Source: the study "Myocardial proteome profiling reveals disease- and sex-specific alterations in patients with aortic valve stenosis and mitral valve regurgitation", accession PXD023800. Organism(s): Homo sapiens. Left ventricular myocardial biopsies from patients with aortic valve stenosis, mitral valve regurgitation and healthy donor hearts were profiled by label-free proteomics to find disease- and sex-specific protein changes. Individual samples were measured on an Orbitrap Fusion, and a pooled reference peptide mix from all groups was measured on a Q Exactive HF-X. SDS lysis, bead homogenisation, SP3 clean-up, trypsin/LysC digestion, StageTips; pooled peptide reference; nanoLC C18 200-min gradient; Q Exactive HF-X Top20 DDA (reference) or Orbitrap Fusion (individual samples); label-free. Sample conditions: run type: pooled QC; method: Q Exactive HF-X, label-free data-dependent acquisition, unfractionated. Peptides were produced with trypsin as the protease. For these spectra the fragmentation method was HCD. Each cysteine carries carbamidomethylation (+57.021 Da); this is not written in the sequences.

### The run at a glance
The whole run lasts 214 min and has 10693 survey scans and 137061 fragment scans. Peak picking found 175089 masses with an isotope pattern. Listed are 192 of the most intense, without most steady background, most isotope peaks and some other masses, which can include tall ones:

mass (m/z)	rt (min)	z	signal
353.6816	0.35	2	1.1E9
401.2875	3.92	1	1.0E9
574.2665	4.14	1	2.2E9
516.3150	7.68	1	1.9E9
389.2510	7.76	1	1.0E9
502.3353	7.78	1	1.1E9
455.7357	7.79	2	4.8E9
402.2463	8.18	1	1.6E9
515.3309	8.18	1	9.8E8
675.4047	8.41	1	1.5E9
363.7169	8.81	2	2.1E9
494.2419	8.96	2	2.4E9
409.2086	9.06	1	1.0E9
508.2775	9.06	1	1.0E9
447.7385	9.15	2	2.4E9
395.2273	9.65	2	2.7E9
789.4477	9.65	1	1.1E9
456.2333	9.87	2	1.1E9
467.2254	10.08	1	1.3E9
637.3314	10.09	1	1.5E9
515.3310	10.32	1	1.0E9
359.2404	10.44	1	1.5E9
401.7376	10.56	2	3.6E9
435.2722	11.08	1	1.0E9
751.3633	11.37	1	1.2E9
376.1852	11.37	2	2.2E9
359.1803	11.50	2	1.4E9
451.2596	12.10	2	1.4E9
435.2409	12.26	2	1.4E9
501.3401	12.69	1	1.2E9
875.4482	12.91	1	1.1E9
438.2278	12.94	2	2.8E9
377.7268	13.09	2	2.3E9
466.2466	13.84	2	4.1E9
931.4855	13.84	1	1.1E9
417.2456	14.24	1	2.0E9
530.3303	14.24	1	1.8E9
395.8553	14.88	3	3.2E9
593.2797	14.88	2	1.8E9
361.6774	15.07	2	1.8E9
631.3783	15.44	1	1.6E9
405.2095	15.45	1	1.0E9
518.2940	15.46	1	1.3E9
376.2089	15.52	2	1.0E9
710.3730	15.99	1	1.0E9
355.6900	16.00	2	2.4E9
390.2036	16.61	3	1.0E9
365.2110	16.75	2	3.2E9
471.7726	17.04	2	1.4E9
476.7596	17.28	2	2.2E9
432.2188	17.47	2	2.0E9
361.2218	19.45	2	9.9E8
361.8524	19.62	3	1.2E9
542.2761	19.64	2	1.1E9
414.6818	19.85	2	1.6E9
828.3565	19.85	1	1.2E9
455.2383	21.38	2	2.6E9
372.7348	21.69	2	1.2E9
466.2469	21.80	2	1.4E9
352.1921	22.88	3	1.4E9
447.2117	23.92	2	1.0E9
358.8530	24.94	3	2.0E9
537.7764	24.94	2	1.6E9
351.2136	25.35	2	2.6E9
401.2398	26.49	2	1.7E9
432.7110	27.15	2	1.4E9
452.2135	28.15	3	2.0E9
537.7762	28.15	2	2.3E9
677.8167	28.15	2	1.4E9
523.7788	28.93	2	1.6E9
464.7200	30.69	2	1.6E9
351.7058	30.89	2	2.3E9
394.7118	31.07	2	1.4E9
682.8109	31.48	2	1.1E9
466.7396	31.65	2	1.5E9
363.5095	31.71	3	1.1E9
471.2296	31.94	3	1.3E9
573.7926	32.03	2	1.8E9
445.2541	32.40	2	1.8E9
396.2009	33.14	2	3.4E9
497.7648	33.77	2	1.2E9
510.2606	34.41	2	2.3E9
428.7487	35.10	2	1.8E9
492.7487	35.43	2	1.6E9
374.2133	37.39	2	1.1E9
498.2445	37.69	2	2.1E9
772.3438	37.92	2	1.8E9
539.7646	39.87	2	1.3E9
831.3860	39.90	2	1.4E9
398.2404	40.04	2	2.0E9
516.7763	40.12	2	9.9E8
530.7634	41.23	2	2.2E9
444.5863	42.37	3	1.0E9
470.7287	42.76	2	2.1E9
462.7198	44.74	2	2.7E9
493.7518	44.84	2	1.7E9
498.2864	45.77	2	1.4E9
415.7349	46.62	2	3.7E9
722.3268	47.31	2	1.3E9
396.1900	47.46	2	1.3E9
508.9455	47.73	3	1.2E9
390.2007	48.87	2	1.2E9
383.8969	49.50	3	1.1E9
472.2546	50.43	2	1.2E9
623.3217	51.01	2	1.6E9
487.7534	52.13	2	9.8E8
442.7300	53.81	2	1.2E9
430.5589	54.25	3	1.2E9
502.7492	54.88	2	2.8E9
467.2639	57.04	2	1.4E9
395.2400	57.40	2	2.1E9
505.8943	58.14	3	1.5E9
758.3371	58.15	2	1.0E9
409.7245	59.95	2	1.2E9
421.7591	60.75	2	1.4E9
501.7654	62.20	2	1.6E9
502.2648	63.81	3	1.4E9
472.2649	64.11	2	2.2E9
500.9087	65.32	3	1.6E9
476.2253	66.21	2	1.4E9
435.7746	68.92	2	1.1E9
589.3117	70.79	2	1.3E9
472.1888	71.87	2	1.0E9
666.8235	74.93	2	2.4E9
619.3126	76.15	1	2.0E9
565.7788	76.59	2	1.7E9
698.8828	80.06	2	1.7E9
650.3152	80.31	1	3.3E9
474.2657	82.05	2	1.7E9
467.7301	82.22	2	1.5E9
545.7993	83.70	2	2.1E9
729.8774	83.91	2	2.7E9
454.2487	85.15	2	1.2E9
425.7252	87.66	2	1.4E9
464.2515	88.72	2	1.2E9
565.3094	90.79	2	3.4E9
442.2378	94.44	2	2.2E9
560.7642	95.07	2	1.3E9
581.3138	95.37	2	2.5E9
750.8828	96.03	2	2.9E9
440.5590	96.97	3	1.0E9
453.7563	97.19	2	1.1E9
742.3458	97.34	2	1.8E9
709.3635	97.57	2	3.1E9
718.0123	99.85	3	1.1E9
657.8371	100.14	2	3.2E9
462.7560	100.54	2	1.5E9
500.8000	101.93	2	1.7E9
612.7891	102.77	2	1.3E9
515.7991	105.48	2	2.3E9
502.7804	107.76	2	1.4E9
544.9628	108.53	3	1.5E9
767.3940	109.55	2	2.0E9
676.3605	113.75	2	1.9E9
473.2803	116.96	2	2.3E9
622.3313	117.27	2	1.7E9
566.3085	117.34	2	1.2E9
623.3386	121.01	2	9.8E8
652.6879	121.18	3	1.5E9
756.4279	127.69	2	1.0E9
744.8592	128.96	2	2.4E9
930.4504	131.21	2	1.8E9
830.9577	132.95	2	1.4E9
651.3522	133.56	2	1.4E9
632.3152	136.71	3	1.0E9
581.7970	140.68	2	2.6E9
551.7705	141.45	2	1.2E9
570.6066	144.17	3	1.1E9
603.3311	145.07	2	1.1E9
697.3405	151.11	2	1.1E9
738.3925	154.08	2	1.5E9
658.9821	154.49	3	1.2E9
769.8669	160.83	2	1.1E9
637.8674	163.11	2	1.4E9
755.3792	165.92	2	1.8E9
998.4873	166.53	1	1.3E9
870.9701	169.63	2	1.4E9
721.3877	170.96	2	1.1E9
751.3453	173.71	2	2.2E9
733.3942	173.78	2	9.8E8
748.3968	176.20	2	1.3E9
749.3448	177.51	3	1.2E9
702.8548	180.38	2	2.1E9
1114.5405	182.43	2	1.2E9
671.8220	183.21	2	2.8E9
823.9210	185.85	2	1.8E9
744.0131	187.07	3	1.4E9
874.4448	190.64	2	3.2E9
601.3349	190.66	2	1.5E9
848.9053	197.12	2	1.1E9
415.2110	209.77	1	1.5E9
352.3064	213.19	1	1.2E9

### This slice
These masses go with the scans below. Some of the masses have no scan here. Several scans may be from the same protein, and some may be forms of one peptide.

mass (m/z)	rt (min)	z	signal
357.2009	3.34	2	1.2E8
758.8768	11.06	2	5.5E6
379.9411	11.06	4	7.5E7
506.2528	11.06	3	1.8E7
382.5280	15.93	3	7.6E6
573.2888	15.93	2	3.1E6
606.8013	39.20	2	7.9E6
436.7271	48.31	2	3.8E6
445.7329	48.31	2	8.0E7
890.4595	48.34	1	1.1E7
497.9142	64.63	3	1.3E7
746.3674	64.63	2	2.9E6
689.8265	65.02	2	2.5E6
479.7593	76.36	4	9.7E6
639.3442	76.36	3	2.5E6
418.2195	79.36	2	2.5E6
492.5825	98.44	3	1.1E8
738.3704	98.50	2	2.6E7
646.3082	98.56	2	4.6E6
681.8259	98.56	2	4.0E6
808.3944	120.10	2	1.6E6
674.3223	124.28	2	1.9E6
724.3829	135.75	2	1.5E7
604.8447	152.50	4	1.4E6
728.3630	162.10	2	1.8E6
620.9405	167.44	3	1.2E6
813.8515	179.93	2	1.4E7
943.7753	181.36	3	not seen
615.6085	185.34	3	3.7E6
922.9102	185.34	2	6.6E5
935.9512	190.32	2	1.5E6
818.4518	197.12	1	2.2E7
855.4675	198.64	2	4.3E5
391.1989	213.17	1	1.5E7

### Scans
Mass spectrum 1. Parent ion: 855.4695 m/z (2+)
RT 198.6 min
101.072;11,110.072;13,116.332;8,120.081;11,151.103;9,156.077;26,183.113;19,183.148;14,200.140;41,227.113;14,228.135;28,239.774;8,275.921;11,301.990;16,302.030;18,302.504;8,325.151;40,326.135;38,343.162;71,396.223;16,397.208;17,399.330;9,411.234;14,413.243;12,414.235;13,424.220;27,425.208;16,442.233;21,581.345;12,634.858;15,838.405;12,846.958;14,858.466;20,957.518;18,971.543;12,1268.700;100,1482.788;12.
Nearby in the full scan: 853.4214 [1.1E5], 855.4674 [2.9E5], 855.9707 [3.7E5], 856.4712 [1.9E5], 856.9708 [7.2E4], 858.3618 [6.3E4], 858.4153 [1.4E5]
Assignments:
y1: 156.077
y2: 227.113
y4: 411.234
y6: 581.345
y10: 957.518
y13: 1268.700
y13++: 634.858
y15: 1482.788
b2: 228.135
b3: 343.162
b4: 442.233
b3-H2O: 325.151
b3-NH3: 326.135
b4-H2O: 424.220
b4-NH3: 425.208
a1: 101.072
a2: 200.140
a4: 414.235
parent-NH3++: 846.958
int. PTLT: 413.243
Imm-H: 110.072
Imm-F: 120.081
Potential peptides:
* QVDVPTLTGAFGILAAH - 0.99

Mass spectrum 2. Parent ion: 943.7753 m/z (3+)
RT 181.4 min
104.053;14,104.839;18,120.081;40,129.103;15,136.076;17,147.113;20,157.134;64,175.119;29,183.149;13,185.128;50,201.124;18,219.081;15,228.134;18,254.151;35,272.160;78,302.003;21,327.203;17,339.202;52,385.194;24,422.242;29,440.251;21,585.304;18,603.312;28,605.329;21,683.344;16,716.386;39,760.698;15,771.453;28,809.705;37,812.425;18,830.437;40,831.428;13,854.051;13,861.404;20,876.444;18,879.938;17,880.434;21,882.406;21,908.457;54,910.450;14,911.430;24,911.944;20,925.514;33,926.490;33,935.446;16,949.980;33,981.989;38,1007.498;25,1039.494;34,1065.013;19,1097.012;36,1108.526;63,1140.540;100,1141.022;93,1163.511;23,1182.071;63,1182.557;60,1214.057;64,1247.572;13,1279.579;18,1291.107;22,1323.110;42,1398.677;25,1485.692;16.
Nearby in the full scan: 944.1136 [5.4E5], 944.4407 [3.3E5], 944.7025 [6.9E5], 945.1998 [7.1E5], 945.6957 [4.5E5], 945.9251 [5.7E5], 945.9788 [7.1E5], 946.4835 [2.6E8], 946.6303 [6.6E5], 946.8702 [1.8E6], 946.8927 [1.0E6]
Assignments:
y1: 175.119
y7: 771.453
y15++: 879.938
y16++: 908.457
y17++: 981.989
y18++: 1039.494
y19++: 1097.012
y20++: 1140.540
y21++: 1214.057
y22++: 1279.579
y23++: 1323.110
y23+++: 882.406
b2: 185.128
b3: 272.160
y17-CH4SO++: 949.980
y18-CH4SO++: 1007.498
y19-CH4SO++: 1065.013
y20-CH4SO++: 1108.526
y23-CH4SO++: 1291.107
b3-H2O: 254.151
b4-H2O: 385.194
a2: 157.134
Imm-M: 104.053
Imm-F: 120.081
y15++ M+1: 880.434
Potential peptides:
* ALSMFSDDFGSFM[Oxidation]RPHSEPLAFPAR - 0.70
* ALSMFSDDFGSFMRP[Oxidation]HSEPLAFPAR - 0.15
These differ only in where the modification sits.

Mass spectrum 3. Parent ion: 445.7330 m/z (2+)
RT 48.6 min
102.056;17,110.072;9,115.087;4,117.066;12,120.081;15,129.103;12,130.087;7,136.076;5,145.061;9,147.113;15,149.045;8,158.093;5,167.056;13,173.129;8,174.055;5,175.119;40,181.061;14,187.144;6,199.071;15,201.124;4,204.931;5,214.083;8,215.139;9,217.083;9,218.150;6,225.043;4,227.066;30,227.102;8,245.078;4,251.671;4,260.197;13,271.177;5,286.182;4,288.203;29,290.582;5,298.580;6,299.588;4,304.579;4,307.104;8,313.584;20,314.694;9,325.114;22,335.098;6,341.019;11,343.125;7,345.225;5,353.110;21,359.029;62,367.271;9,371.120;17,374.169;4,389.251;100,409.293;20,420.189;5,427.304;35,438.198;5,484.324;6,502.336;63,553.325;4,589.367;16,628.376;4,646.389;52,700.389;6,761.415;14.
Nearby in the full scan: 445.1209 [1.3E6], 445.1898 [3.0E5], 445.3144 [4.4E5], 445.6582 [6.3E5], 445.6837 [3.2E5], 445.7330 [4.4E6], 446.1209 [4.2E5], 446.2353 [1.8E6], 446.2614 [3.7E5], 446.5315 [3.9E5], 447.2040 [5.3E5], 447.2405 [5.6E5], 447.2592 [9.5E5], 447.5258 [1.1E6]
Assignments:
y1: 175.119
y2: 288.203
y3: 389.251
y4: 502.336
y4++: 251.671
y5: 589.367
y6: 646.389
y7: 761.415
b2: 245.078
y1-NH3: 158.093
y2-NH3: 271.177
y4-H2O: 484.324
y5-H2O++: 286.182
y6-H2O: 628.376
y6-H2O++: 314.694
b2-H2O: 227.066
b4-H2O: 371.120
a1: 102.056
a2: 217.083
int. GS-CO: 117.066
int. GS: 145.061
int. SL-CO: 173.129
int. LT-CO: 187.144
int. SL: 201.124
int. LT: 215.139
Potential peptides:
* EDGSLTIR - 0.99

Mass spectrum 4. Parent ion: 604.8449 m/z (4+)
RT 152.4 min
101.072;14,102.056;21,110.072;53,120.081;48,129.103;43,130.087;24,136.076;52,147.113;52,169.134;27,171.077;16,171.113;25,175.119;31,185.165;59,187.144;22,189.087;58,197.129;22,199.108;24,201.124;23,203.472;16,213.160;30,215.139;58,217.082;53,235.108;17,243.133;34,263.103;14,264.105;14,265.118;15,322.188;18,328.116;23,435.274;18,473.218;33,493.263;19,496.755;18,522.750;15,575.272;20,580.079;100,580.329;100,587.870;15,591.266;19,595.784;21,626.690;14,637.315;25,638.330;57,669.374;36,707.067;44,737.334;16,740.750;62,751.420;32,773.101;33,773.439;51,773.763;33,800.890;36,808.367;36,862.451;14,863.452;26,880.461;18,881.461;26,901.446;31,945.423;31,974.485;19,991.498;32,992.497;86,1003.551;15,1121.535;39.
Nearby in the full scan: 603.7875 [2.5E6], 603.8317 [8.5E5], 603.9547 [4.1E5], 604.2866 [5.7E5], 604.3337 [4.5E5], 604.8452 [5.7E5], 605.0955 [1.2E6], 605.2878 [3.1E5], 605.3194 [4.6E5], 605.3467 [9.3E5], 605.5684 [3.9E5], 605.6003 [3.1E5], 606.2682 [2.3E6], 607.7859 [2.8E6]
Assignments:
y1: 147.113
y5: 493.263
y7: 737.334
y8: 808.367
y9: 945.423
y9++: 473.218
y10++: 522.750
y18+++: 626.690
y19++: 1003.551
y19+++: 669.374
y20+++: 707.067
y21+++: 740.750
y22+++: 773.101
y22++++: 580.079
b2: 197.129
b11++: 587.870
y1-H2O: 129.103
y1-NH3: 130.087
y6-NH3: 591.266
a2: 169.134
int. VVVH: 435.274
Imm-Q: 101.072
Imm-E: 102.056
Imm-H: 110.072
y22++++ M+1: 580.329
y22+++ M+1: 773.439
Potential peptides:
* VPTLQVLRPGLVVVHAEDGTTSK - 0.99

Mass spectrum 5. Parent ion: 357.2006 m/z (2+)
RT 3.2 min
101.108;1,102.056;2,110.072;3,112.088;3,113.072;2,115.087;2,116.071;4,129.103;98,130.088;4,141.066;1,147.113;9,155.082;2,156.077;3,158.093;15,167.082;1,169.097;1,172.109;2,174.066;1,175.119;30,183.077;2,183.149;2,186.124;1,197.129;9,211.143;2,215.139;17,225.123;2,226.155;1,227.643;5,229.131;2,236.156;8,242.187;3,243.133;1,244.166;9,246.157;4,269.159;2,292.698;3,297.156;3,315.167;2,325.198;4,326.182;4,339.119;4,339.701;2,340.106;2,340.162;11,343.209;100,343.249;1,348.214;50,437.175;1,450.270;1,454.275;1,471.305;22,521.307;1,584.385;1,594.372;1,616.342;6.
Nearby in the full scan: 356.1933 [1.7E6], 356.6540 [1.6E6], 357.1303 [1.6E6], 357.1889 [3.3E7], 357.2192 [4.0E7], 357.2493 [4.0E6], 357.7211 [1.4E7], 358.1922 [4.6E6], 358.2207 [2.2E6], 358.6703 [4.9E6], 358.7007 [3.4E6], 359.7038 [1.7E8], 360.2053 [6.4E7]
Assignments:
y1: 147.113
y7: 616.342
b2: 155.082
b5: 340.162
y1-H2O: 129.103
y1-NH3: 130.088
y2-H2O: 242.187
b6-NH3: 437.175
Imm-K: 101.108
Potential peptides:
* PGGAGNIK - 0.65

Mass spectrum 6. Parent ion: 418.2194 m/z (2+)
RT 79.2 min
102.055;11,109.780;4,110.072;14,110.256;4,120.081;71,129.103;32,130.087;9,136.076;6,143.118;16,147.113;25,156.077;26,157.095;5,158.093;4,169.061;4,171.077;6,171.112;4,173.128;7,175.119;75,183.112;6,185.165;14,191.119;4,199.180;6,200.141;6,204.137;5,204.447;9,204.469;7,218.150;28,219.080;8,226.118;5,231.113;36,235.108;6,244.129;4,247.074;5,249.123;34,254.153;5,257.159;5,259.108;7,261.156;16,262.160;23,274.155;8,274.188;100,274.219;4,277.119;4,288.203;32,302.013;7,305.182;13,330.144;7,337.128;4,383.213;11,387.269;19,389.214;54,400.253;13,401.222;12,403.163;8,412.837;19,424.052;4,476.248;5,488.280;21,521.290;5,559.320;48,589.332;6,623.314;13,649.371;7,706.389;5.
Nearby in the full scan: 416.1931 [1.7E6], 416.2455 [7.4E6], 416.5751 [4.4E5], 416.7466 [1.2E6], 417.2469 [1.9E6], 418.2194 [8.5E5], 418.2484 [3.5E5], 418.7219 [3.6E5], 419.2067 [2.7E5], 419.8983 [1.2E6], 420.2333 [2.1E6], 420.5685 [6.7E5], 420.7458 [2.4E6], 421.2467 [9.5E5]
Assignments:
y1: 175.119
y2: 274.188
y3: 389.214
y4: 488.280
y5: 559.320
y6: 706.389
b2: 277.119
y1-NH3: 158.093
y2-NH3: 257.159
b2-H2O: 259.108
b3-H2O: 330.144
a1: 102.055
a2: 249.123
int. AV-CO: 143.118
int. AV: 171.112
Imm-F: 120.081
Potential peptides:
* EFAVDVR - 0.99

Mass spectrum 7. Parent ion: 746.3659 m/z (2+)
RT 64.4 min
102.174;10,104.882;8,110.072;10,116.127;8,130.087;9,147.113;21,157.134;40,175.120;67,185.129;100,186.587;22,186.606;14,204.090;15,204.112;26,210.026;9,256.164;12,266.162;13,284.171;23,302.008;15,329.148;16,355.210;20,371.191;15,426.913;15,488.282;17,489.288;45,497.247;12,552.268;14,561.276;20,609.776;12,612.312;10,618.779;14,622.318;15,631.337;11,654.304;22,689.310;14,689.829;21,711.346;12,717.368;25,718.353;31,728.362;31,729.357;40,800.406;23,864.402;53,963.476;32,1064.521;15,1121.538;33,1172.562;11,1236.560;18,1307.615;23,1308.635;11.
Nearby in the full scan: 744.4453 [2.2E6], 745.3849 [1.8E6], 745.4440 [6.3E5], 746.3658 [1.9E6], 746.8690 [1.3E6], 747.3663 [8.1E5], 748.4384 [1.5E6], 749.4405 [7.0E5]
Assignments:
y1: 147.113
y2: 284.171
y3: 355.210
y6: 717.368
y7: 864.402
y8: 963.476
y9: 1064.521
y10: 1121.538
y10++: 561.276
y11: 1236.560
y11++: 618.779
y12: 1307.615
y12++: 654.304
y13++: 689.829
b2: 185.129
b3: 256.164
b4: 371.191
y1-NH3: 130.087
y2-H2O: 266.162
y7-CH4SO: 800.406
y10-H2O++: 552.268
y11-CH4SO: 1172.562
y11-H2O++: 609.776
a2: 157.134
Imm-H: 110.072
Potential peptides:
* LAADGTVM[Oxidation]NTFAHK - 0.99

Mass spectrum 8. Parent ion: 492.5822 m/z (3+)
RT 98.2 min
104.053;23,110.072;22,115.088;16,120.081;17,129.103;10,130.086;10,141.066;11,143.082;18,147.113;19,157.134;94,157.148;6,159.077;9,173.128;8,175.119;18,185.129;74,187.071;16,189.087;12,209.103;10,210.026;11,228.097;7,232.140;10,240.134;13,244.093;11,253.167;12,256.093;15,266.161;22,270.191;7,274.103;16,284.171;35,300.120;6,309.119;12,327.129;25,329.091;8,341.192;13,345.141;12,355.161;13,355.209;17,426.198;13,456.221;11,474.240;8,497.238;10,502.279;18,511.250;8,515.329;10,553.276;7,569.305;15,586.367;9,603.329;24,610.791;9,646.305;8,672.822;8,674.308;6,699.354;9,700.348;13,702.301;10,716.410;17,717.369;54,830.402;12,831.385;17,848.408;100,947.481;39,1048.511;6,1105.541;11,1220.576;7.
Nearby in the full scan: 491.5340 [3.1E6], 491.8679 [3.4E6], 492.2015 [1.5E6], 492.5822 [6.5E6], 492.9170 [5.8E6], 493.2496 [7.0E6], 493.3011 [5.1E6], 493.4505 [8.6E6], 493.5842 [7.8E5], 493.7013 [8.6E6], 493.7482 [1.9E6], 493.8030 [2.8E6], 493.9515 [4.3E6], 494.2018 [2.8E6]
Compared with scan 7, the neutral mass is about 15.99 Da lighter. The peaks in common include that scan's b2, y1, y2, y3 and y6. Shifted by that mass, divided by the ion's charge: scan 7's y7 to 848.408, y8 to 947.481, y10 to 1105.541, y10++ to 553.276, y11 to 1220.576.
Assignments:
y1: 147.113
y2: 284.171
y3: 355.209
y4: 502.279
y5: 603.329
y6: 717.369
y7: 848.408
y8: 947.481
y8++: 474.240
y10: 1105.541
y10++: 553.276
y11: 1220.576
y11++: 610.791
y12++: 646.305
b2: 185.129
y1-H2O: 129.103
y1-NH3: 130.086
y2-H2O: 266.161
y6-H2O: 699.354
y6-NH3: 700.348
y7-H2O: 830.402
y7-NH3: 831.385
y13-H2O++: 672.822
b6-H2O: 511.250
a2: 157.134
int. AA-CO: 115.088
int. GT-H2O: 141.066
int. AA: 143.082
int. GT: 159.077
int. AD: 187.071
int. AH: 209.103
int. ADG: 244.093
int. DGT-H2O: 256.093
int. DGT: 274.103
int. ADGT: 345.141
Imm-M: 104.053
Imm-H: 110.072
Imm-F: 120.081
Potential peptides:
* LAADGTVMNTFAHK - 0.99

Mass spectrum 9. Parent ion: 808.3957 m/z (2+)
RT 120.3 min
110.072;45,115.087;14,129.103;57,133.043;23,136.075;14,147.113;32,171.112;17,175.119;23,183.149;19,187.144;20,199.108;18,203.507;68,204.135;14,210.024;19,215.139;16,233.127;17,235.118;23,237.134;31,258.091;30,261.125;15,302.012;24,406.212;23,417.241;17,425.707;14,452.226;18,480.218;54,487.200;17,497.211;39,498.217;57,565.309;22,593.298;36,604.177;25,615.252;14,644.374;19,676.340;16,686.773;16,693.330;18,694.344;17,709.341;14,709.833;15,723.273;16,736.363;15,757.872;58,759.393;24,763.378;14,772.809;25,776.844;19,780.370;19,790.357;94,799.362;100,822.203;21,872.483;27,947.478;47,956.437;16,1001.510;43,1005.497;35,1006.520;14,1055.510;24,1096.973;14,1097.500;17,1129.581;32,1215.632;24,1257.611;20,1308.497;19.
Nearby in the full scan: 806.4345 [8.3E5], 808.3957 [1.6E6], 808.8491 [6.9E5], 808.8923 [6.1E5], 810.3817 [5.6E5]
Assignments:
y1: 175.119
y3: 417.241
y5: 644.374
y6: 759.393
y7: 872.483
y8: 1001.510
y9: 1129.581
y11++: 709.341
y12++: 757.872
b2: 199.108
b4: 487.200
b5: 615.252
a2: 171.112
Imm-C(cam): 133.043
Potential peptides:
* TPCQQELDQVLER - 0.99

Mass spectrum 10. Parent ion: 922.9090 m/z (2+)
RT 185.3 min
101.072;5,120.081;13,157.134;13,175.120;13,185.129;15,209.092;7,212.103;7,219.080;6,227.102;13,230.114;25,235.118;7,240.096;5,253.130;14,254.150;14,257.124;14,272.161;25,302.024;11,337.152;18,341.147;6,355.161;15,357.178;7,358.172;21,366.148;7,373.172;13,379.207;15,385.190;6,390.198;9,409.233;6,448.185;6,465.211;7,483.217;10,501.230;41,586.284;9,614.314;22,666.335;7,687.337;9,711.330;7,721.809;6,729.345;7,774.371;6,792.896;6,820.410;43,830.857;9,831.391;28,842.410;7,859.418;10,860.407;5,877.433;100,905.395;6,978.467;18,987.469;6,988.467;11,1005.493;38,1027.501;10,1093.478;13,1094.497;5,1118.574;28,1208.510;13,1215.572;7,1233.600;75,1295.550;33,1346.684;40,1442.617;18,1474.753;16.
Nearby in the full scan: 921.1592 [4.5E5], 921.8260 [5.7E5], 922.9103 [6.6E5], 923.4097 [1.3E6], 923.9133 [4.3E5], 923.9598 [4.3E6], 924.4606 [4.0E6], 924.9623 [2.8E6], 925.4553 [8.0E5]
Assignments:
y2: 253.130
y3: 409.233
y5: 687.337
y6: 774.371
y7: 831.391
y8: 978.467
y9: 1093.478
y10: 1208.510
y11: 1295.550
y12: 1442.617
y12++: 721.809
y14++: 830.857
b2: 185.129
b3: 272.161
y2-H2O: 235.118
b3-H2O: 254.150
b4-H2O: 385.190
a2: 157.134
int. SMF: 366.148
Imm-F: 120.081
Potential peptides:
* ALSMFSDDFGSFMRPH - 0.99

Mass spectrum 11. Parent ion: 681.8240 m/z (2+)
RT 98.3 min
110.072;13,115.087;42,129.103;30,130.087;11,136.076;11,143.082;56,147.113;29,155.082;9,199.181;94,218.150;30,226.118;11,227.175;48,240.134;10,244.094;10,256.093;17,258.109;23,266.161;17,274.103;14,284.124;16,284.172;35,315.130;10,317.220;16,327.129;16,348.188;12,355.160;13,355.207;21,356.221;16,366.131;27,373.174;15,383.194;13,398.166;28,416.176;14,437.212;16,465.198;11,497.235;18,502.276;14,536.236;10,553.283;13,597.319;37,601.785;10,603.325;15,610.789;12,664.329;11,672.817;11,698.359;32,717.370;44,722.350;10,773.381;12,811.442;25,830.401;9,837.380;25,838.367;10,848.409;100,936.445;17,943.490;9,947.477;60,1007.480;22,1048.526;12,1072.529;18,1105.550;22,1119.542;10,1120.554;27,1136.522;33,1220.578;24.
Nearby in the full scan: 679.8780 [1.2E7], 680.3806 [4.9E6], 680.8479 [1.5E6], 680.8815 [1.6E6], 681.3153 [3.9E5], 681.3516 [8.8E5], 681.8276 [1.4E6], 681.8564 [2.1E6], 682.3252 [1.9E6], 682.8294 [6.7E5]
Relative to scan 8, the neutral mass is about 113.09 Da lighter. The peaks in common include that scan's y5, y6, y7, y8, y10, y10++, y11 and y11++.
Assignments:
y1: 147.113
y2: 284.172
y3: 355.207
y4: 502.276
y5: 603.325
y6: 717.370
y7: 848.409
y8: 947.477
y9: 1048.526
y10: 1105.550
y10++: 553.283
y11: 1220.578
y11++: 610.789
b2: 143.082
b3: 258.109
b4: 315.130
b5: 416.176
y1-H2O: 129.103
y1-NH3: 130.087
y2-H2O: 266.161
y7-H2O: 830.401
y11-H2O++: 601.785
b5-H2O: 398.166
b6-H2O: 497.235
a2: 115.087
parent-H2O++: 672.817
int. ADG: 244.094
int. DGT-H2O: 256.093
int. DGT: 274.103
int. DGTV: 373.174
Imm-H: 110.072
Potential peptides:
* AADGTVMNTFAHK - 0.90

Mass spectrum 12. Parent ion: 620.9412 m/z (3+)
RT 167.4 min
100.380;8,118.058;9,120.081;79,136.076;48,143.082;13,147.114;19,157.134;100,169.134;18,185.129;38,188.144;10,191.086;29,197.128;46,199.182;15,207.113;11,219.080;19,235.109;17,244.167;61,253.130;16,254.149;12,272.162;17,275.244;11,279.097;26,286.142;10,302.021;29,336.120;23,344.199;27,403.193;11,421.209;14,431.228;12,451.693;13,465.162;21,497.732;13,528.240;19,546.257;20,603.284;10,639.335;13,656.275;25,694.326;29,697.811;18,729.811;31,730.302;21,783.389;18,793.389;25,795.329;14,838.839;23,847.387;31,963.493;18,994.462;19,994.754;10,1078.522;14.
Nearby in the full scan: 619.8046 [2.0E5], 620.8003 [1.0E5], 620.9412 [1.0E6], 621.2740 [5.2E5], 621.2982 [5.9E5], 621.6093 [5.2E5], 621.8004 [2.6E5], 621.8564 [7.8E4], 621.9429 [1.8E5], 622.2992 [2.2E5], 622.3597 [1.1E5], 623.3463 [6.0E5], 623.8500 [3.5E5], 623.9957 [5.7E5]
Compared with scan 10, the neutral mass is about 16.00 Da heavier. The peaks in common include scan 10's b2, b3 and y2. Moved by the same mass, divided by the ion's charge: that scan's y7 to 847.387, y8 to 994.462, y12++ to 729.811, y14++ to 838.839.
Assignments:
y2: 253.130
y7: 847.387
y8: 994.462
y8++: 497.732
y11++: 656.275
y12++: 729.811
y13++: 795.329
y14++: 838.839
b2: 185.129
b3: 272.162
y5-CH4SO: 639.335
y7-CH4SO: 783.389
y12-CH4SO++: 697.811
b3-H2O: 254.149
a2: 157.134
a3: 244.167
int. SM-CO: 191.086
int. FS-CO: 207.113
int. SM: 219.080
int. FS: 235.109
int. FSDD: 465.162
Imm-F: 120.081
Potential peptides:
* ALSMFSDDFGSFM[Oxidation]RPH - 0.90

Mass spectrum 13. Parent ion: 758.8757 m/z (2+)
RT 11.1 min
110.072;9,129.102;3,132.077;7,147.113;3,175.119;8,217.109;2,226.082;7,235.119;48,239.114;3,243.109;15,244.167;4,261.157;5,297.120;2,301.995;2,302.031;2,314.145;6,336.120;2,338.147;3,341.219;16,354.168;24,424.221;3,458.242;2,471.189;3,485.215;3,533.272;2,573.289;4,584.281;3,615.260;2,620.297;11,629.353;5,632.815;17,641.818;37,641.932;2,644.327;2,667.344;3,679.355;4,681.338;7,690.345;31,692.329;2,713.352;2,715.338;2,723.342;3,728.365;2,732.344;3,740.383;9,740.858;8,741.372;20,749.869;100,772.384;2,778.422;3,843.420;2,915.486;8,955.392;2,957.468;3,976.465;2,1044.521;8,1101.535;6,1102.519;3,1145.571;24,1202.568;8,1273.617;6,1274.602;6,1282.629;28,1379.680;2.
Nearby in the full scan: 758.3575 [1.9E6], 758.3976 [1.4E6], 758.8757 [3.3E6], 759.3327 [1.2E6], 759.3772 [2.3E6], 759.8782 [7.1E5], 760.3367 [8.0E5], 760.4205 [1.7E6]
Assignments:
y1: 175.119
y5: 679.355
y6: 778.422
y7: 915.486
y7++: 458.242
y8: 1044.521
y9: 1145.571
y9++: 573.289
y10: 1282.629
y10++: 641.818
y11: 1379.680
y11++: 690.345
b2: 235.119
y10-H2O++: 632.815
y11-H2O++: 681.338
b2-H2O: 217.109
b3-H2O: 354.168
parent-H2O++: 749.869
int. HT: 239.114
Imm-H: 110.072
Potential peptides:
* HPHTEHVQQTFR - 0.99
Probably mixed in: NQATGSNAQSSEPPK, 2+, precursor 758.36. Ions: y1 147.113, b2 243.109, y2 244.167, b3 314.145, y3 341.219, y6 644.327, y7 772.384, y8 843.420, y9 957.468, y12 1202.568

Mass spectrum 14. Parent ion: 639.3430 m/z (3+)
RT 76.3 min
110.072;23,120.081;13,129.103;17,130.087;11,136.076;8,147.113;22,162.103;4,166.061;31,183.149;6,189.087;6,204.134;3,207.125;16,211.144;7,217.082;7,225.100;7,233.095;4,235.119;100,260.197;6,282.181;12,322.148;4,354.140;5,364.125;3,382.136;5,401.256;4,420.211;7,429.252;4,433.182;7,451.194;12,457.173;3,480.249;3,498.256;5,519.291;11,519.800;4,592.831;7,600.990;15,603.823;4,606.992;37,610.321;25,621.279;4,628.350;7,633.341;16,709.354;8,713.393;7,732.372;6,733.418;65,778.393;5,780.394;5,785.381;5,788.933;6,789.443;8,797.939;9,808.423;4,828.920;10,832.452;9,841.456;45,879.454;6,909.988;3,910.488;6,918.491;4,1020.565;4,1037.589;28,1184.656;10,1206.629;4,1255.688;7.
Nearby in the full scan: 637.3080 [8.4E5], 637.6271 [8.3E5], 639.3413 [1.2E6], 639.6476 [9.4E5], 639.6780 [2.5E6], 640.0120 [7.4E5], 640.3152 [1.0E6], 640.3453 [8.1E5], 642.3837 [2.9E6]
Assignments:
y1: 147.113
y2: 260.197
y8: 713.393
y11: 1037.589
y11++: 519.291
y12: 1184.656
y12++: 592.831
y13: 1255.688
y13++: 628.350
y15++: 733.418
y16++: 797.939
y17++: 841.456
y18++: 909.988
y18+++: 606.992
b2: 235.119
b3: 322.148
b4: 451.194
b7: 732.372
b17++: 828.920
y1-H2O: 129.103
y1-NH3: 130.087
y11-NH3: 1020.565
y16-H2O++: 788.933
y17-H2O++: 832.452
b4-H2O: 433.182
a2: 207.125
parent-H2O+++: 633.341
int. PL-CO: 183.149
int. SE-CO: 189.087
int. PL: 211.144
int. SE: 217.082
int. HS: 225.100
int. PLA: 282.181
int. HSE: 354.140
int. PLAF: 429.252
Imm-H: 110.072
Imm-F: 120.081
y18++ M+1: 910.488
Potential peptides:
* PHSEPLAFPARPGGAGNIK - 0.99

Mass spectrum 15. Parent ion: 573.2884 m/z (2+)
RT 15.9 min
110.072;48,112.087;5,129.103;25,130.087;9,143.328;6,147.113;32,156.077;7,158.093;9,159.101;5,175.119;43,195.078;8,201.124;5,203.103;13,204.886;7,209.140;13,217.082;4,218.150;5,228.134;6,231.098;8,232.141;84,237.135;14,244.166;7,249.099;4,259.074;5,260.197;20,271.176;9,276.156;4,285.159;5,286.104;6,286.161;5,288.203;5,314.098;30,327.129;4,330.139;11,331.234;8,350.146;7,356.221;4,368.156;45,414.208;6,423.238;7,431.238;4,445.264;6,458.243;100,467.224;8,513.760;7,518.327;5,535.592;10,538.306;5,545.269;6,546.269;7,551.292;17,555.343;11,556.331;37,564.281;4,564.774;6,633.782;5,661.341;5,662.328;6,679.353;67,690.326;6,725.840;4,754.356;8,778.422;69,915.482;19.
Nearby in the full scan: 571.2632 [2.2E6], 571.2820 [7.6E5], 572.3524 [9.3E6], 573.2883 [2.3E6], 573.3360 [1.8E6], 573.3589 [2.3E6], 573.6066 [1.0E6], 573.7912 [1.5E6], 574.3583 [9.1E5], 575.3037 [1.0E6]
Compared with scan 13, this peptide measures about 371.17 Da lighter. The peaks in common include scan 13's y1, y5, y6, y7 and y7++.
Assignments:
y1: 175.119
y3: 423.238
y4: 551.292
y5: 679.353
y6: 778.422
y7: 915.482
y7++: 458.243
b2: 231.098
b3: 368.156
b4: 467.224
y1-NH3: 158.093
y5-H2O: 661.341
y5-NH3: 662.328
y8-H2O++: 513.760
b3-H2O: 350.146
a2: 203.103
parent-H2O++: 564.281
parent-NH3++: 564.774
int. HV-CO: 209.140
int. VQ: 228.134
int. HV: 237.135
Imm-H: 110.072
Imm-R-NH3: 112.087
Potential peptides:
* TEHVQQTFR - 0.99

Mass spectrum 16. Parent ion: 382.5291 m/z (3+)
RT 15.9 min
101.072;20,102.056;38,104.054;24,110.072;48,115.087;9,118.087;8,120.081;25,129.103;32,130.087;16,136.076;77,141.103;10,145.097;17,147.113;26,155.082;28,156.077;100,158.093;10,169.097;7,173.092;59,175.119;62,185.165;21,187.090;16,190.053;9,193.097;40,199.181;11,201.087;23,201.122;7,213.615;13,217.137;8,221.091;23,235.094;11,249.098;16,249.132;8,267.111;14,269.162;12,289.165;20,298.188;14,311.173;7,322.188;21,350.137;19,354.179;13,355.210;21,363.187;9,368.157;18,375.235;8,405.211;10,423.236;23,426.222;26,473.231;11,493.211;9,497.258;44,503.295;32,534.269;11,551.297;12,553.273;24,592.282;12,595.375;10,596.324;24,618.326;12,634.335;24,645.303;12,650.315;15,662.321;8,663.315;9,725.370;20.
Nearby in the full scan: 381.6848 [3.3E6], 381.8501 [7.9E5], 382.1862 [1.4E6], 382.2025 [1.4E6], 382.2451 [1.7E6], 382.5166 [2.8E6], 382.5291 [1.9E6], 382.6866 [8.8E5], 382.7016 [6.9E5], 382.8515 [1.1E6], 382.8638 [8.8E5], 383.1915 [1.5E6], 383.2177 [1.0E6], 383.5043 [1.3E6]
The same neutral mass as scan 15, in a different charge state and at about the same time. The peaks in common include scan 15's b3, y1, y3 and y4.
Assignments:
y1: 175.119
y2: 322.188
y3: 423.236
y4: 551.297
b3: 368.157
y1-NH3: 158.093
y4-NH3: 534.269
y5-NH3: 662.321
Imm-Q: 101.072
Imm-E: 102.056
Imm-H: 110.072
Imm-F: 120.081
Potential peptides:
* TEHVQQTFR - 0.99

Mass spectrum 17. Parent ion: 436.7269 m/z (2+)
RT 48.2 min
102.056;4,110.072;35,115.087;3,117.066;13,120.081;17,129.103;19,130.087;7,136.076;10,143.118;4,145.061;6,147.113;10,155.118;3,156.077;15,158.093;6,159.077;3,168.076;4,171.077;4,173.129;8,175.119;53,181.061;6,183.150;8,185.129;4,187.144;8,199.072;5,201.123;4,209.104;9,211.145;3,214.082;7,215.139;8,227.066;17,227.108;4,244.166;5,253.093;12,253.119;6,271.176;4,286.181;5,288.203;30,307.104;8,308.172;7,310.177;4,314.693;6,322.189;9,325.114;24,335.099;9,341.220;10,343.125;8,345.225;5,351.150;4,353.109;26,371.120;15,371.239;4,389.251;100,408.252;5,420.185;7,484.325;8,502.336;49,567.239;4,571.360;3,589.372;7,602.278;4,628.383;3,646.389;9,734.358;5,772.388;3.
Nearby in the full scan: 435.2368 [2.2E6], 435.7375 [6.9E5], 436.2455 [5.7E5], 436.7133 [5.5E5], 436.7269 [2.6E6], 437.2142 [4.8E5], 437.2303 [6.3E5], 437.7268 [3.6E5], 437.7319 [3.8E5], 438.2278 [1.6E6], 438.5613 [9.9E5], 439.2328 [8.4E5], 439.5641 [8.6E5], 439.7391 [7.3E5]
Against scan 3, the neutral mass is about 18.01 Da lighter. Shared peaks include that scan's y1, y2, y3, y4, y5 and y6. Shifted by that mass: that scan's b2 to 227.066.
Assignments:
y1: 175.119
y2: 288.203
y3: 389.251
y4: 502.336
y5: 589.372
y6: 646.389
b2: 227.066
b4: 371.120
y1-NH3: 158.093
y2-NH3: 271.176
y3-H2O: 371.239
y4-H2O: 484.325
y5-H2O: 571.360
y5-H2O++: 286.181
y6-H2O: 628.383
y6-H2O++: 314.693
b4-H2O: 353.109
b6-H2O: 567.239
a1: 102.056
a2: 199.072
a4: 343.125
int. GS-CO: 117.066
int. GS: 145.061
int. SL-CO: 173.129
int. LT-CO: 187.144
int. SL: 201.123
int. LT: 215.139
Potential peptides:
* ED[Dehydrated]GSLTIR - 0.60
* E[Dehydrated]DGSLTIR - 0.25
These differ only in where the modification sits.

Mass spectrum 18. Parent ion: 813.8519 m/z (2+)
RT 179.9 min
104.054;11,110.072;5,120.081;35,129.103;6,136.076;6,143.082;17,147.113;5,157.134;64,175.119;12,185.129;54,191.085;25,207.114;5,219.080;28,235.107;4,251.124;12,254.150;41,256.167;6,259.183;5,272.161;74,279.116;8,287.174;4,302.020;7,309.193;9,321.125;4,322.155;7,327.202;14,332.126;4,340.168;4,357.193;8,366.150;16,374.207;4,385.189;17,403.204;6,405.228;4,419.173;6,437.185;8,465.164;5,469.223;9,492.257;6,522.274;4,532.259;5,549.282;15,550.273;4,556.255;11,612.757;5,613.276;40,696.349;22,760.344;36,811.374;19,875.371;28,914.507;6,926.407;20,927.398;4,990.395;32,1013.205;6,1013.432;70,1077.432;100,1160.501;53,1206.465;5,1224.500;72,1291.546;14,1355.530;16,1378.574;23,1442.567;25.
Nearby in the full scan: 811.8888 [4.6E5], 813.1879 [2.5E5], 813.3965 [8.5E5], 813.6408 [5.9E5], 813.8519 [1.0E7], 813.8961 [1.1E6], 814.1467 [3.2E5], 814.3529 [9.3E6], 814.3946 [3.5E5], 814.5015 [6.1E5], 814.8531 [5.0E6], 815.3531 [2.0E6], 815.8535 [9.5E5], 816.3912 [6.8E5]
Compared with scan 12, the neutral mass is about 234.11 Da lighter. The peaks in common include scan 12's b2 and b3. Shifted by that mass, divided by the ion's charge: that scan's y7 to 613.276 (y5 here), y8 to 760.344 (y6 here), y12++ to 612.757 (y10++ here).
Assignments:
y1: 175.119
y2: 322.155
y3: 469.223
y4: 556.255
y5: 613.276
y6: 760.344
y7: 875.371
y8: 990.395
y9: 1077.432
y10: 1224.500
y10++: 612.757
y11: 1355.530
y12: 1442.567
b2: 185.129
b3: 272.161
b4: 403.204
b5: 550.273
y4-CH4SO: 492.257
y5-CH4SO: 549.282
y6-CH4SO: 696.349
y7-CH4SO: 811.374
y8-CH4SO: 926.407
y9-CH4SO: 1013.432
y10-CH4SO: 1160.501
y11-CH4SO: 1291.546
y12-CH4SO: 1378.574
b3-H2O: 254.150
b4-H2O: 385.189
b5-H2O: 532.259
a2: 157.134
a5: 522.274
int. SM-CO: 191.085
int. FS-CO: 207.114
int. SM: 219.080
int. FS: 235.107
int. MF-CO: 251.124
int. MF: 279.116
int. SMF: 366.150
int. FSDD: 465.164
Imm-M: 104.054
Imm-F: 120.081
Potential peptides:
* ALSMFSDDFGSFM[Oxidation]R - 0.99

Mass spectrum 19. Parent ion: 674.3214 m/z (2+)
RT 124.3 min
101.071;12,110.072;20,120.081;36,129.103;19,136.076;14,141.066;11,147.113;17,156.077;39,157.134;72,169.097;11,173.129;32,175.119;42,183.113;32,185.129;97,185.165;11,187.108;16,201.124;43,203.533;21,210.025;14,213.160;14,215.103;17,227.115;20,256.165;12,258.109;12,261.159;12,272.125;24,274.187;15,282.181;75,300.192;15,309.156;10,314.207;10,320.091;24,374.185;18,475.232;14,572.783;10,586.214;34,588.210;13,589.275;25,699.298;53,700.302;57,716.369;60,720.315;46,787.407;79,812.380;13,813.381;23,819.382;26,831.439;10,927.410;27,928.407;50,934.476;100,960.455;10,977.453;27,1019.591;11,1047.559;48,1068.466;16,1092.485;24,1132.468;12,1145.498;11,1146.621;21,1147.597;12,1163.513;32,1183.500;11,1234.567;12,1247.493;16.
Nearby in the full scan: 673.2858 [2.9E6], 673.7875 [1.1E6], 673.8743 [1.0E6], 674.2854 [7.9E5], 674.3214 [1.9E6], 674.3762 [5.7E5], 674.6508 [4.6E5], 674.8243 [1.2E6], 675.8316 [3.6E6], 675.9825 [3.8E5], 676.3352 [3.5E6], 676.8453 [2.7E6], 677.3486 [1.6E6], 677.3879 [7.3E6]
Relative to scan 8, this peptide measures about 128.10 Da lighter. Recurring here: that scan's b2. Moved by the same mass: that scan's y2 to 156.077 (y1 here), y3 to 227.115 (y2 here), y4 to 374.185 (y3 here), y5 to 475.232 (y4 here), y6 to 589.275 (y5 here).
Assignments:
y1: 156.077
y2: 227.115
y3: 374.185
y4: 475.232
y5: 589.275
y6: 720.315
y7: 819.382
y9: 977.453
y10: 1092.485
y11: 1163.513
y12: 1234.567
b2: 185.129
b3: 256.165
y11-H2O: 1145.498
a2: 157.134
int. AAD: 258.109
Imm-H: 110.072
Imm-F: 120.081
Potential peptides:
* LAADGTVMNTFAH - 0.99

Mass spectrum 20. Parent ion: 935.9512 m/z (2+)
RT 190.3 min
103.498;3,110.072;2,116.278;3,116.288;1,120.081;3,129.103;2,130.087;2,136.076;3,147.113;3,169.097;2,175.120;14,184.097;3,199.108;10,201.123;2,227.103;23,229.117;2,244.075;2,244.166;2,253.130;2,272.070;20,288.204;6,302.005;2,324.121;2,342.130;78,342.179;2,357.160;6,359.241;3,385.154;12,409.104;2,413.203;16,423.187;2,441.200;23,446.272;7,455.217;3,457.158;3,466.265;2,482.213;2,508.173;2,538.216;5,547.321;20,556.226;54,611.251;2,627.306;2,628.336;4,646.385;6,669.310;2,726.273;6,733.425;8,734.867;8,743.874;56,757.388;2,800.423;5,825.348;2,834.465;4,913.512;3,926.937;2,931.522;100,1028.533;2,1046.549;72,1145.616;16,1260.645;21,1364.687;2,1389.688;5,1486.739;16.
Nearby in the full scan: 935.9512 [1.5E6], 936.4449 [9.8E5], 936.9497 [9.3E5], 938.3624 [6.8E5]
Assignments:
y1: 175.120
y2: 288.204
y3: 359.241
y4: 446.272
y5: 547.321
y6: 646.385
y7: 733.425
y8: 834.465
y9: 931.522
y9++: 466.265
y10: 1046.549
y11: 1145.616
y12: 1260.645
y13: 1389.688
y14: 1486.739
y14++: 743.874
y15++: 800.423
b2: 272.070
b3: 385.154
b4: 482.213
b5: 611.251
b6: 726.273
b7: 825.348
y9-H2O: 913.512
y10-H2O: 1028.533
y14-H2O++: 734.867
a2: 244.075
a3: 357.160
parent-H2O++: 926.937
int. PT: 199.108
int. VT: 201.123
int. PE: 227.103
int. PED-H2O: 324.121
int. PED: 342.130
int. VDPT: 413.203
int. PEDV: 441.200
int. LPED: 455.217
int. PEDVD: 556.226
Potential peptides:
* CQ[Ammonia-loss]LPEDVDPTSVTSALR - 0.90

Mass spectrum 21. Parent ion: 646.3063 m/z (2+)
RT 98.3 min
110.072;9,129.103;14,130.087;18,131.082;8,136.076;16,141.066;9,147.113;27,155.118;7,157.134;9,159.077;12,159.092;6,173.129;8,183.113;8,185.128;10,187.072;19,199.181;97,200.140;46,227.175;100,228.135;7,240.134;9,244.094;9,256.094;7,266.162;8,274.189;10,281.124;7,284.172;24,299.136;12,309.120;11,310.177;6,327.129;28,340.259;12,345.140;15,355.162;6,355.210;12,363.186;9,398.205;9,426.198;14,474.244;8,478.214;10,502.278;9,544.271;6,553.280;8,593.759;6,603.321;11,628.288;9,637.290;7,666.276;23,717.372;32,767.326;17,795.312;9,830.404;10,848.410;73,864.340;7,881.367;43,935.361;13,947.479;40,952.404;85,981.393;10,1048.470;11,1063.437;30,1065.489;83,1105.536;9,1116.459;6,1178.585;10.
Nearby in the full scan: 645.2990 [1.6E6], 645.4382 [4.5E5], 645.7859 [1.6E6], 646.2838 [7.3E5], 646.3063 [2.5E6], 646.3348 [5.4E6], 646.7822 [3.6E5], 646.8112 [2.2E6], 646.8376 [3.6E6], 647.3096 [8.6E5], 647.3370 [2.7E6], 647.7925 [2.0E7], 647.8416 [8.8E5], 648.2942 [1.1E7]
Compared with scan 11, this peptide measures about 71.04 Da lighter. The two peak together, so the shorter may have broken off the longer in the ion source. Shared peaks include that scan's y2, y3, y4, y5, y6, y7, y8 and y10++. Shifted by that mass: scan 11's b3 to 187.072 (b2 here), b4 to 244.094 (b3 here), b5 to 345.140 (b4 here).
Assignments:
y1: 147.113
y2: 284.172
y3: 355.210
y4: 502.278
y5: 603.321
y6: 717.372
y7: 848.410
y8: 947.479
y8++: 474.244
y10++: 553.280
b2: 187.072
b3: 244.094
b4: 345.140
y1-H2O: 129.103
y1-NH3: 130.087
y2-H2O: 266.162
y7-H2O: 830.404
y10-H2O++: 544.271
b4-H2O: 327.129
b5-H2O: 426.198
a2: 159.077
Imm-H: 110.072
Potential peptides:
* ADGTVMNTFAHK - 0.99

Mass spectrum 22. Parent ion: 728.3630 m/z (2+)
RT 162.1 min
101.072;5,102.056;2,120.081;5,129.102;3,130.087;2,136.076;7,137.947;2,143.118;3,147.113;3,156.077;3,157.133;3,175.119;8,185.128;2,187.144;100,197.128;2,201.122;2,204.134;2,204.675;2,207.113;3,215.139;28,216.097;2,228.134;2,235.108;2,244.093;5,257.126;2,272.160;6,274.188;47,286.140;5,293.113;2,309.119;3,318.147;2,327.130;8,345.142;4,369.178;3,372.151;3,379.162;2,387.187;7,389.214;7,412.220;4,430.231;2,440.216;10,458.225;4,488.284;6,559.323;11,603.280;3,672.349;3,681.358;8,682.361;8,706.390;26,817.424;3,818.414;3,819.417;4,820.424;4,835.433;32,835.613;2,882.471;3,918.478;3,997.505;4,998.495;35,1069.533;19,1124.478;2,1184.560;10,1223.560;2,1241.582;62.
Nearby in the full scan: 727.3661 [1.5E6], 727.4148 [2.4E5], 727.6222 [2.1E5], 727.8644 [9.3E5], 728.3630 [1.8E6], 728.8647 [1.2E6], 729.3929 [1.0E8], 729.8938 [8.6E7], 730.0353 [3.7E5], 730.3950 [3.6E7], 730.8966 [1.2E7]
Against scan 6, the neutral mass is about 620.29 Da heavier. The peaks in common include scan 6's y1, y2, y3, y4, y5 and y6.
Assignments:
y1: 175.119
y2: 274.188
y3: 389.214
y4: 488.284
y5: 559.323
y6: 706.390
y7: 835.433
y8: 998.495
y9: 1069.533
y10: 1184.560
y11: 1241.582
b2: 215.139
b3: 272.160
b4: 387.187
b5: 458.225
y7-H2O: 817.424
b2-H2O: 197.128
b4-H2O: 369.178
b5-H2O: 440.216
b6-H2O: 603.280
a2: 187.144
a5: 430.231
int. AY-CO: 207.113
int. AY: 235.108
int. GDA: 244.093
int. LGD: 286.140
int. YE: 293.113
Imm-E: 102.056
Imm-F: 120.081
Imm-Y: 136.076
Potential peptides:
* TLGDAYEFAVDVR - 0.99

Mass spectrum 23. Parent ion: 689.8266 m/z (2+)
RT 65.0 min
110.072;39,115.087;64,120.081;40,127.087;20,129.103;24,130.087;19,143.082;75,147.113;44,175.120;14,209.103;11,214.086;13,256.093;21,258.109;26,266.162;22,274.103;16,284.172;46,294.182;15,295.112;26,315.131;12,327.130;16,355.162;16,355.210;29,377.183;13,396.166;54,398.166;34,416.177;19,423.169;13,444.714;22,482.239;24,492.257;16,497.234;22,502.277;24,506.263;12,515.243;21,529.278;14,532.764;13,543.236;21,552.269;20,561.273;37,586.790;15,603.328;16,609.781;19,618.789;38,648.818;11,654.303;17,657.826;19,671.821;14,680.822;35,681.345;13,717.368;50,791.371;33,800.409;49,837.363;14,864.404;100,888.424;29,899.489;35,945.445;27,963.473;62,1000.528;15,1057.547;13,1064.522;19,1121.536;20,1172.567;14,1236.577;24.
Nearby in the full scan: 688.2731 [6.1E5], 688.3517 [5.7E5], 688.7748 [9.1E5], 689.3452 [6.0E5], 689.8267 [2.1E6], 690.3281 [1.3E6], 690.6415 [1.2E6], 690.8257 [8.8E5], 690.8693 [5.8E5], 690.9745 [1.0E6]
Relative to scan 11, the neutral mass is about 16.01 Da heavier. Shared peaks include scan 11's b4, b5, y1, y2, y3, y4, y5 and y6. Moved by the same mass, divided by the ion's charge: scan 11's y7 to 864.404, y8 to 963.473, y9 to 1064.522, y10 to 1121.536, y10++ to 561.273.
Assignments:
y1: 147.113
y2: 284.172
y3: 355.210
y4: 502.277
y5: 603.328
y6: 717.368
y7: 864.404
y8: 963.473
y8++: 482.239
y9: 1064.522
y9++: 532.764
y10: 1121.536
y10++: 561.273
y11: 1236.577
y11++: 618.789
y12++: 654.303
b2: 143.082
b3: 258.109
b4: 315.131
b5: 416.177
b6: 515.243
y1-H2O: 129.103
y1-NH3: 130.087
y2-H2O: 266.162
y7-CH4SO: 800.409
y9-CH4SO: 1000.528
y10-CH4SO: 1057.547
y10-CH4SO++: 529.278
y10-H2O++: 552.269
y11-CH4SO: 1172.567
y11-CH4SO++: 586.790
y11-H2O++: 609.781
b5-H2O: 398.166
b6-H2O: 497.234
a2: 115.087
parent-CH4SO++: 657.826
parent-H2O++: 680.822
int. AH: 209.103
int. DGT-H2O: 256.093
int. DGT: 274.103
Imm-H: 110.072
Imm-F: 120.081
Potential peptides:
* AADGTVM[Oxidation]NTFAHK - 0.99

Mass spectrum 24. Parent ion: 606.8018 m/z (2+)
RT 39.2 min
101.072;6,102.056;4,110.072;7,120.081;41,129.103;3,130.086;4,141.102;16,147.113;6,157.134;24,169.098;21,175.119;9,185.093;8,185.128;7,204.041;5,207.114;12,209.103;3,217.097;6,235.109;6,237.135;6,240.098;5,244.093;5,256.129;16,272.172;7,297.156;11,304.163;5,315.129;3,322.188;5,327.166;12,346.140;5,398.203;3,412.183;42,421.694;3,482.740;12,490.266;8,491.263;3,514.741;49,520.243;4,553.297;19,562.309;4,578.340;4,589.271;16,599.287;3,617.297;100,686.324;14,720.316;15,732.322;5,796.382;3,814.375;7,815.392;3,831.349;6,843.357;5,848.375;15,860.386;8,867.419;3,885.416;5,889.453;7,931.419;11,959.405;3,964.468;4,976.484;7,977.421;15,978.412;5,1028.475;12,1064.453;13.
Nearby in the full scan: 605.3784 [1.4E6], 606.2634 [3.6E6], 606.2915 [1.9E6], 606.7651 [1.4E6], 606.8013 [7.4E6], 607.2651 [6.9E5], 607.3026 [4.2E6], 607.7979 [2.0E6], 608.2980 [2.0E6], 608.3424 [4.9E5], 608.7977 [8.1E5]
Assignments:
y1: 147.113
y4: 520.243
y5: 617.297
y6: 732.322
y7: 860.386
y8: 931.419
y9: 1028.475
y9++: 514.741
b2: 185.128
y1-H2O: 129.103
y1-NH3: 130.086
y5-CH4SO: 553.297
y5-H2O: 599.287
y7-CH4SO: 796.382
y7-NH3: 843.357
y7-H2O++: 421.694
y8-CH4SO: 867.419
y9-CH4SO: 964.468
y9-CH4SO++: 482.740
a2: 157.134
int. PAQ: 297.156
int. AQD: 315.129
int. PAQD: 412.183
Imm-Q: 101.072
Imm-E: 102.056
Potential peptides:
* ALPAQDPPM[Oxidation]EK - 0.99
Probably mixed in: FSEQDDSVER, 2+, precursor 606.26. Ions: y1 175.119, b2 235.109, y2 304.163, y4 490.266, y6 720.316, y7 848.375, y8 977.421, y9 1064.453

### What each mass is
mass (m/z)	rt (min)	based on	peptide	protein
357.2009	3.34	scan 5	PGGAGNIK (uncertain)	HSPB7, if the peptide is right
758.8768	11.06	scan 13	HPHTEHVQQTFR	HSPB7
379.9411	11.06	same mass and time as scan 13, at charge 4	HPHTEHVQQTFR	HSPB7
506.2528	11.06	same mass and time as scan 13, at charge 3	HPHTEHVQQTFR	HSPB7
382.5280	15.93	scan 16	TEHVQQTFR	HSPB7
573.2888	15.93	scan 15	TEHVQQTFR	HSPB7
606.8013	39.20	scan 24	ALPAQDPPM[Oxidation]EK	HSPB7
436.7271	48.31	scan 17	ED[Dehydrated]GSLTIR (site uncertain)	HSPB7
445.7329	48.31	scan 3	EDGSLTIR	HSPB7
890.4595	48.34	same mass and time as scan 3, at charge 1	EDGSLTIR	HSPB7
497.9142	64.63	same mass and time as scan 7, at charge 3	LAADGTVM[Oxidation]NTFAHK	HSPB7
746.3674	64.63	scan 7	LAADGTVM[Oxidation]NTFAHK	HSPB7
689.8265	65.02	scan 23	AADGTVM[Oxidation]NTFAHK	HSPB7
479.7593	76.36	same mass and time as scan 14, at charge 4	PHSEPLAFPARPGGAGNIK	HSPB7
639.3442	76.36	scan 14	PHSEPLAFPARPGGAGNIK	HSPB7
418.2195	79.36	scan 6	EFAVDVR	HSPB7
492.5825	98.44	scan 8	LAADGTVMNTFAHK	HSPB7
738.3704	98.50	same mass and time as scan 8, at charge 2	LAADGTVMNTFAHK	HSPB7
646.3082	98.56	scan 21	ADGTVMNTFAHK	HSPB7
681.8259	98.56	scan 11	AADGTVMNTFAHK	HSPB7
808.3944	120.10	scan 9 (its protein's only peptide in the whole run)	TPCQQELDQVLER	IGFBP2 (rests on one peptide)
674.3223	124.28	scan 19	LAADGTVMNTFAH	HSPB7
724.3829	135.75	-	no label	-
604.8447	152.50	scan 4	VPTLQVLRPGLVVVHAEDGTTSK	ATP5F1D
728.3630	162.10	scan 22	TLGDAYEFAVDVR	HSPB7
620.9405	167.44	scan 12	ALSMFSDDFGSFM[Oxidation]RPH	HSPB7
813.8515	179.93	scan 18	ALSMFSDDFGSFM[Oxidation]R	HSPB7
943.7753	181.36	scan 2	ALSMFSDDFGSFM[Oxidation]RPHSEPLAFPAR (site uncertain)	HSPB7
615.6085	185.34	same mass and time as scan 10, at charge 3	ALSMFSDDFGSFMRPH	HSPB7
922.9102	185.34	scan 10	ALSMFSDDFGSFMRPH	HSPB7
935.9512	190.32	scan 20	CQ[Ammonia-loss]LPEDVDPTSVTSALR	HSPB7
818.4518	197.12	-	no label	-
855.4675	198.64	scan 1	QVDVPTLTGAFGILAAH	ATP5F1D
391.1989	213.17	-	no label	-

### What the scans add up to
- Scans 1 and 4: 2 peptides of ATP synthase F(1) complex subunit delta, mitochondrial (ATP5F1D, P30049). These scans cover residues 57-96 of its 168 residues.
- Scans 2, 3, 6, 7, 8, 10, 11, 12, 13, 14, 15, 16, 17, 18, 19, 20, 21, 22, 23 and 24: 15 peptides of Heat shock protein beta-7 (HSPB7, Q9UBY9). These scans cover residues 33-89, 112-150 and 154-165 of its 170 residues. Scan 5 may belong here too.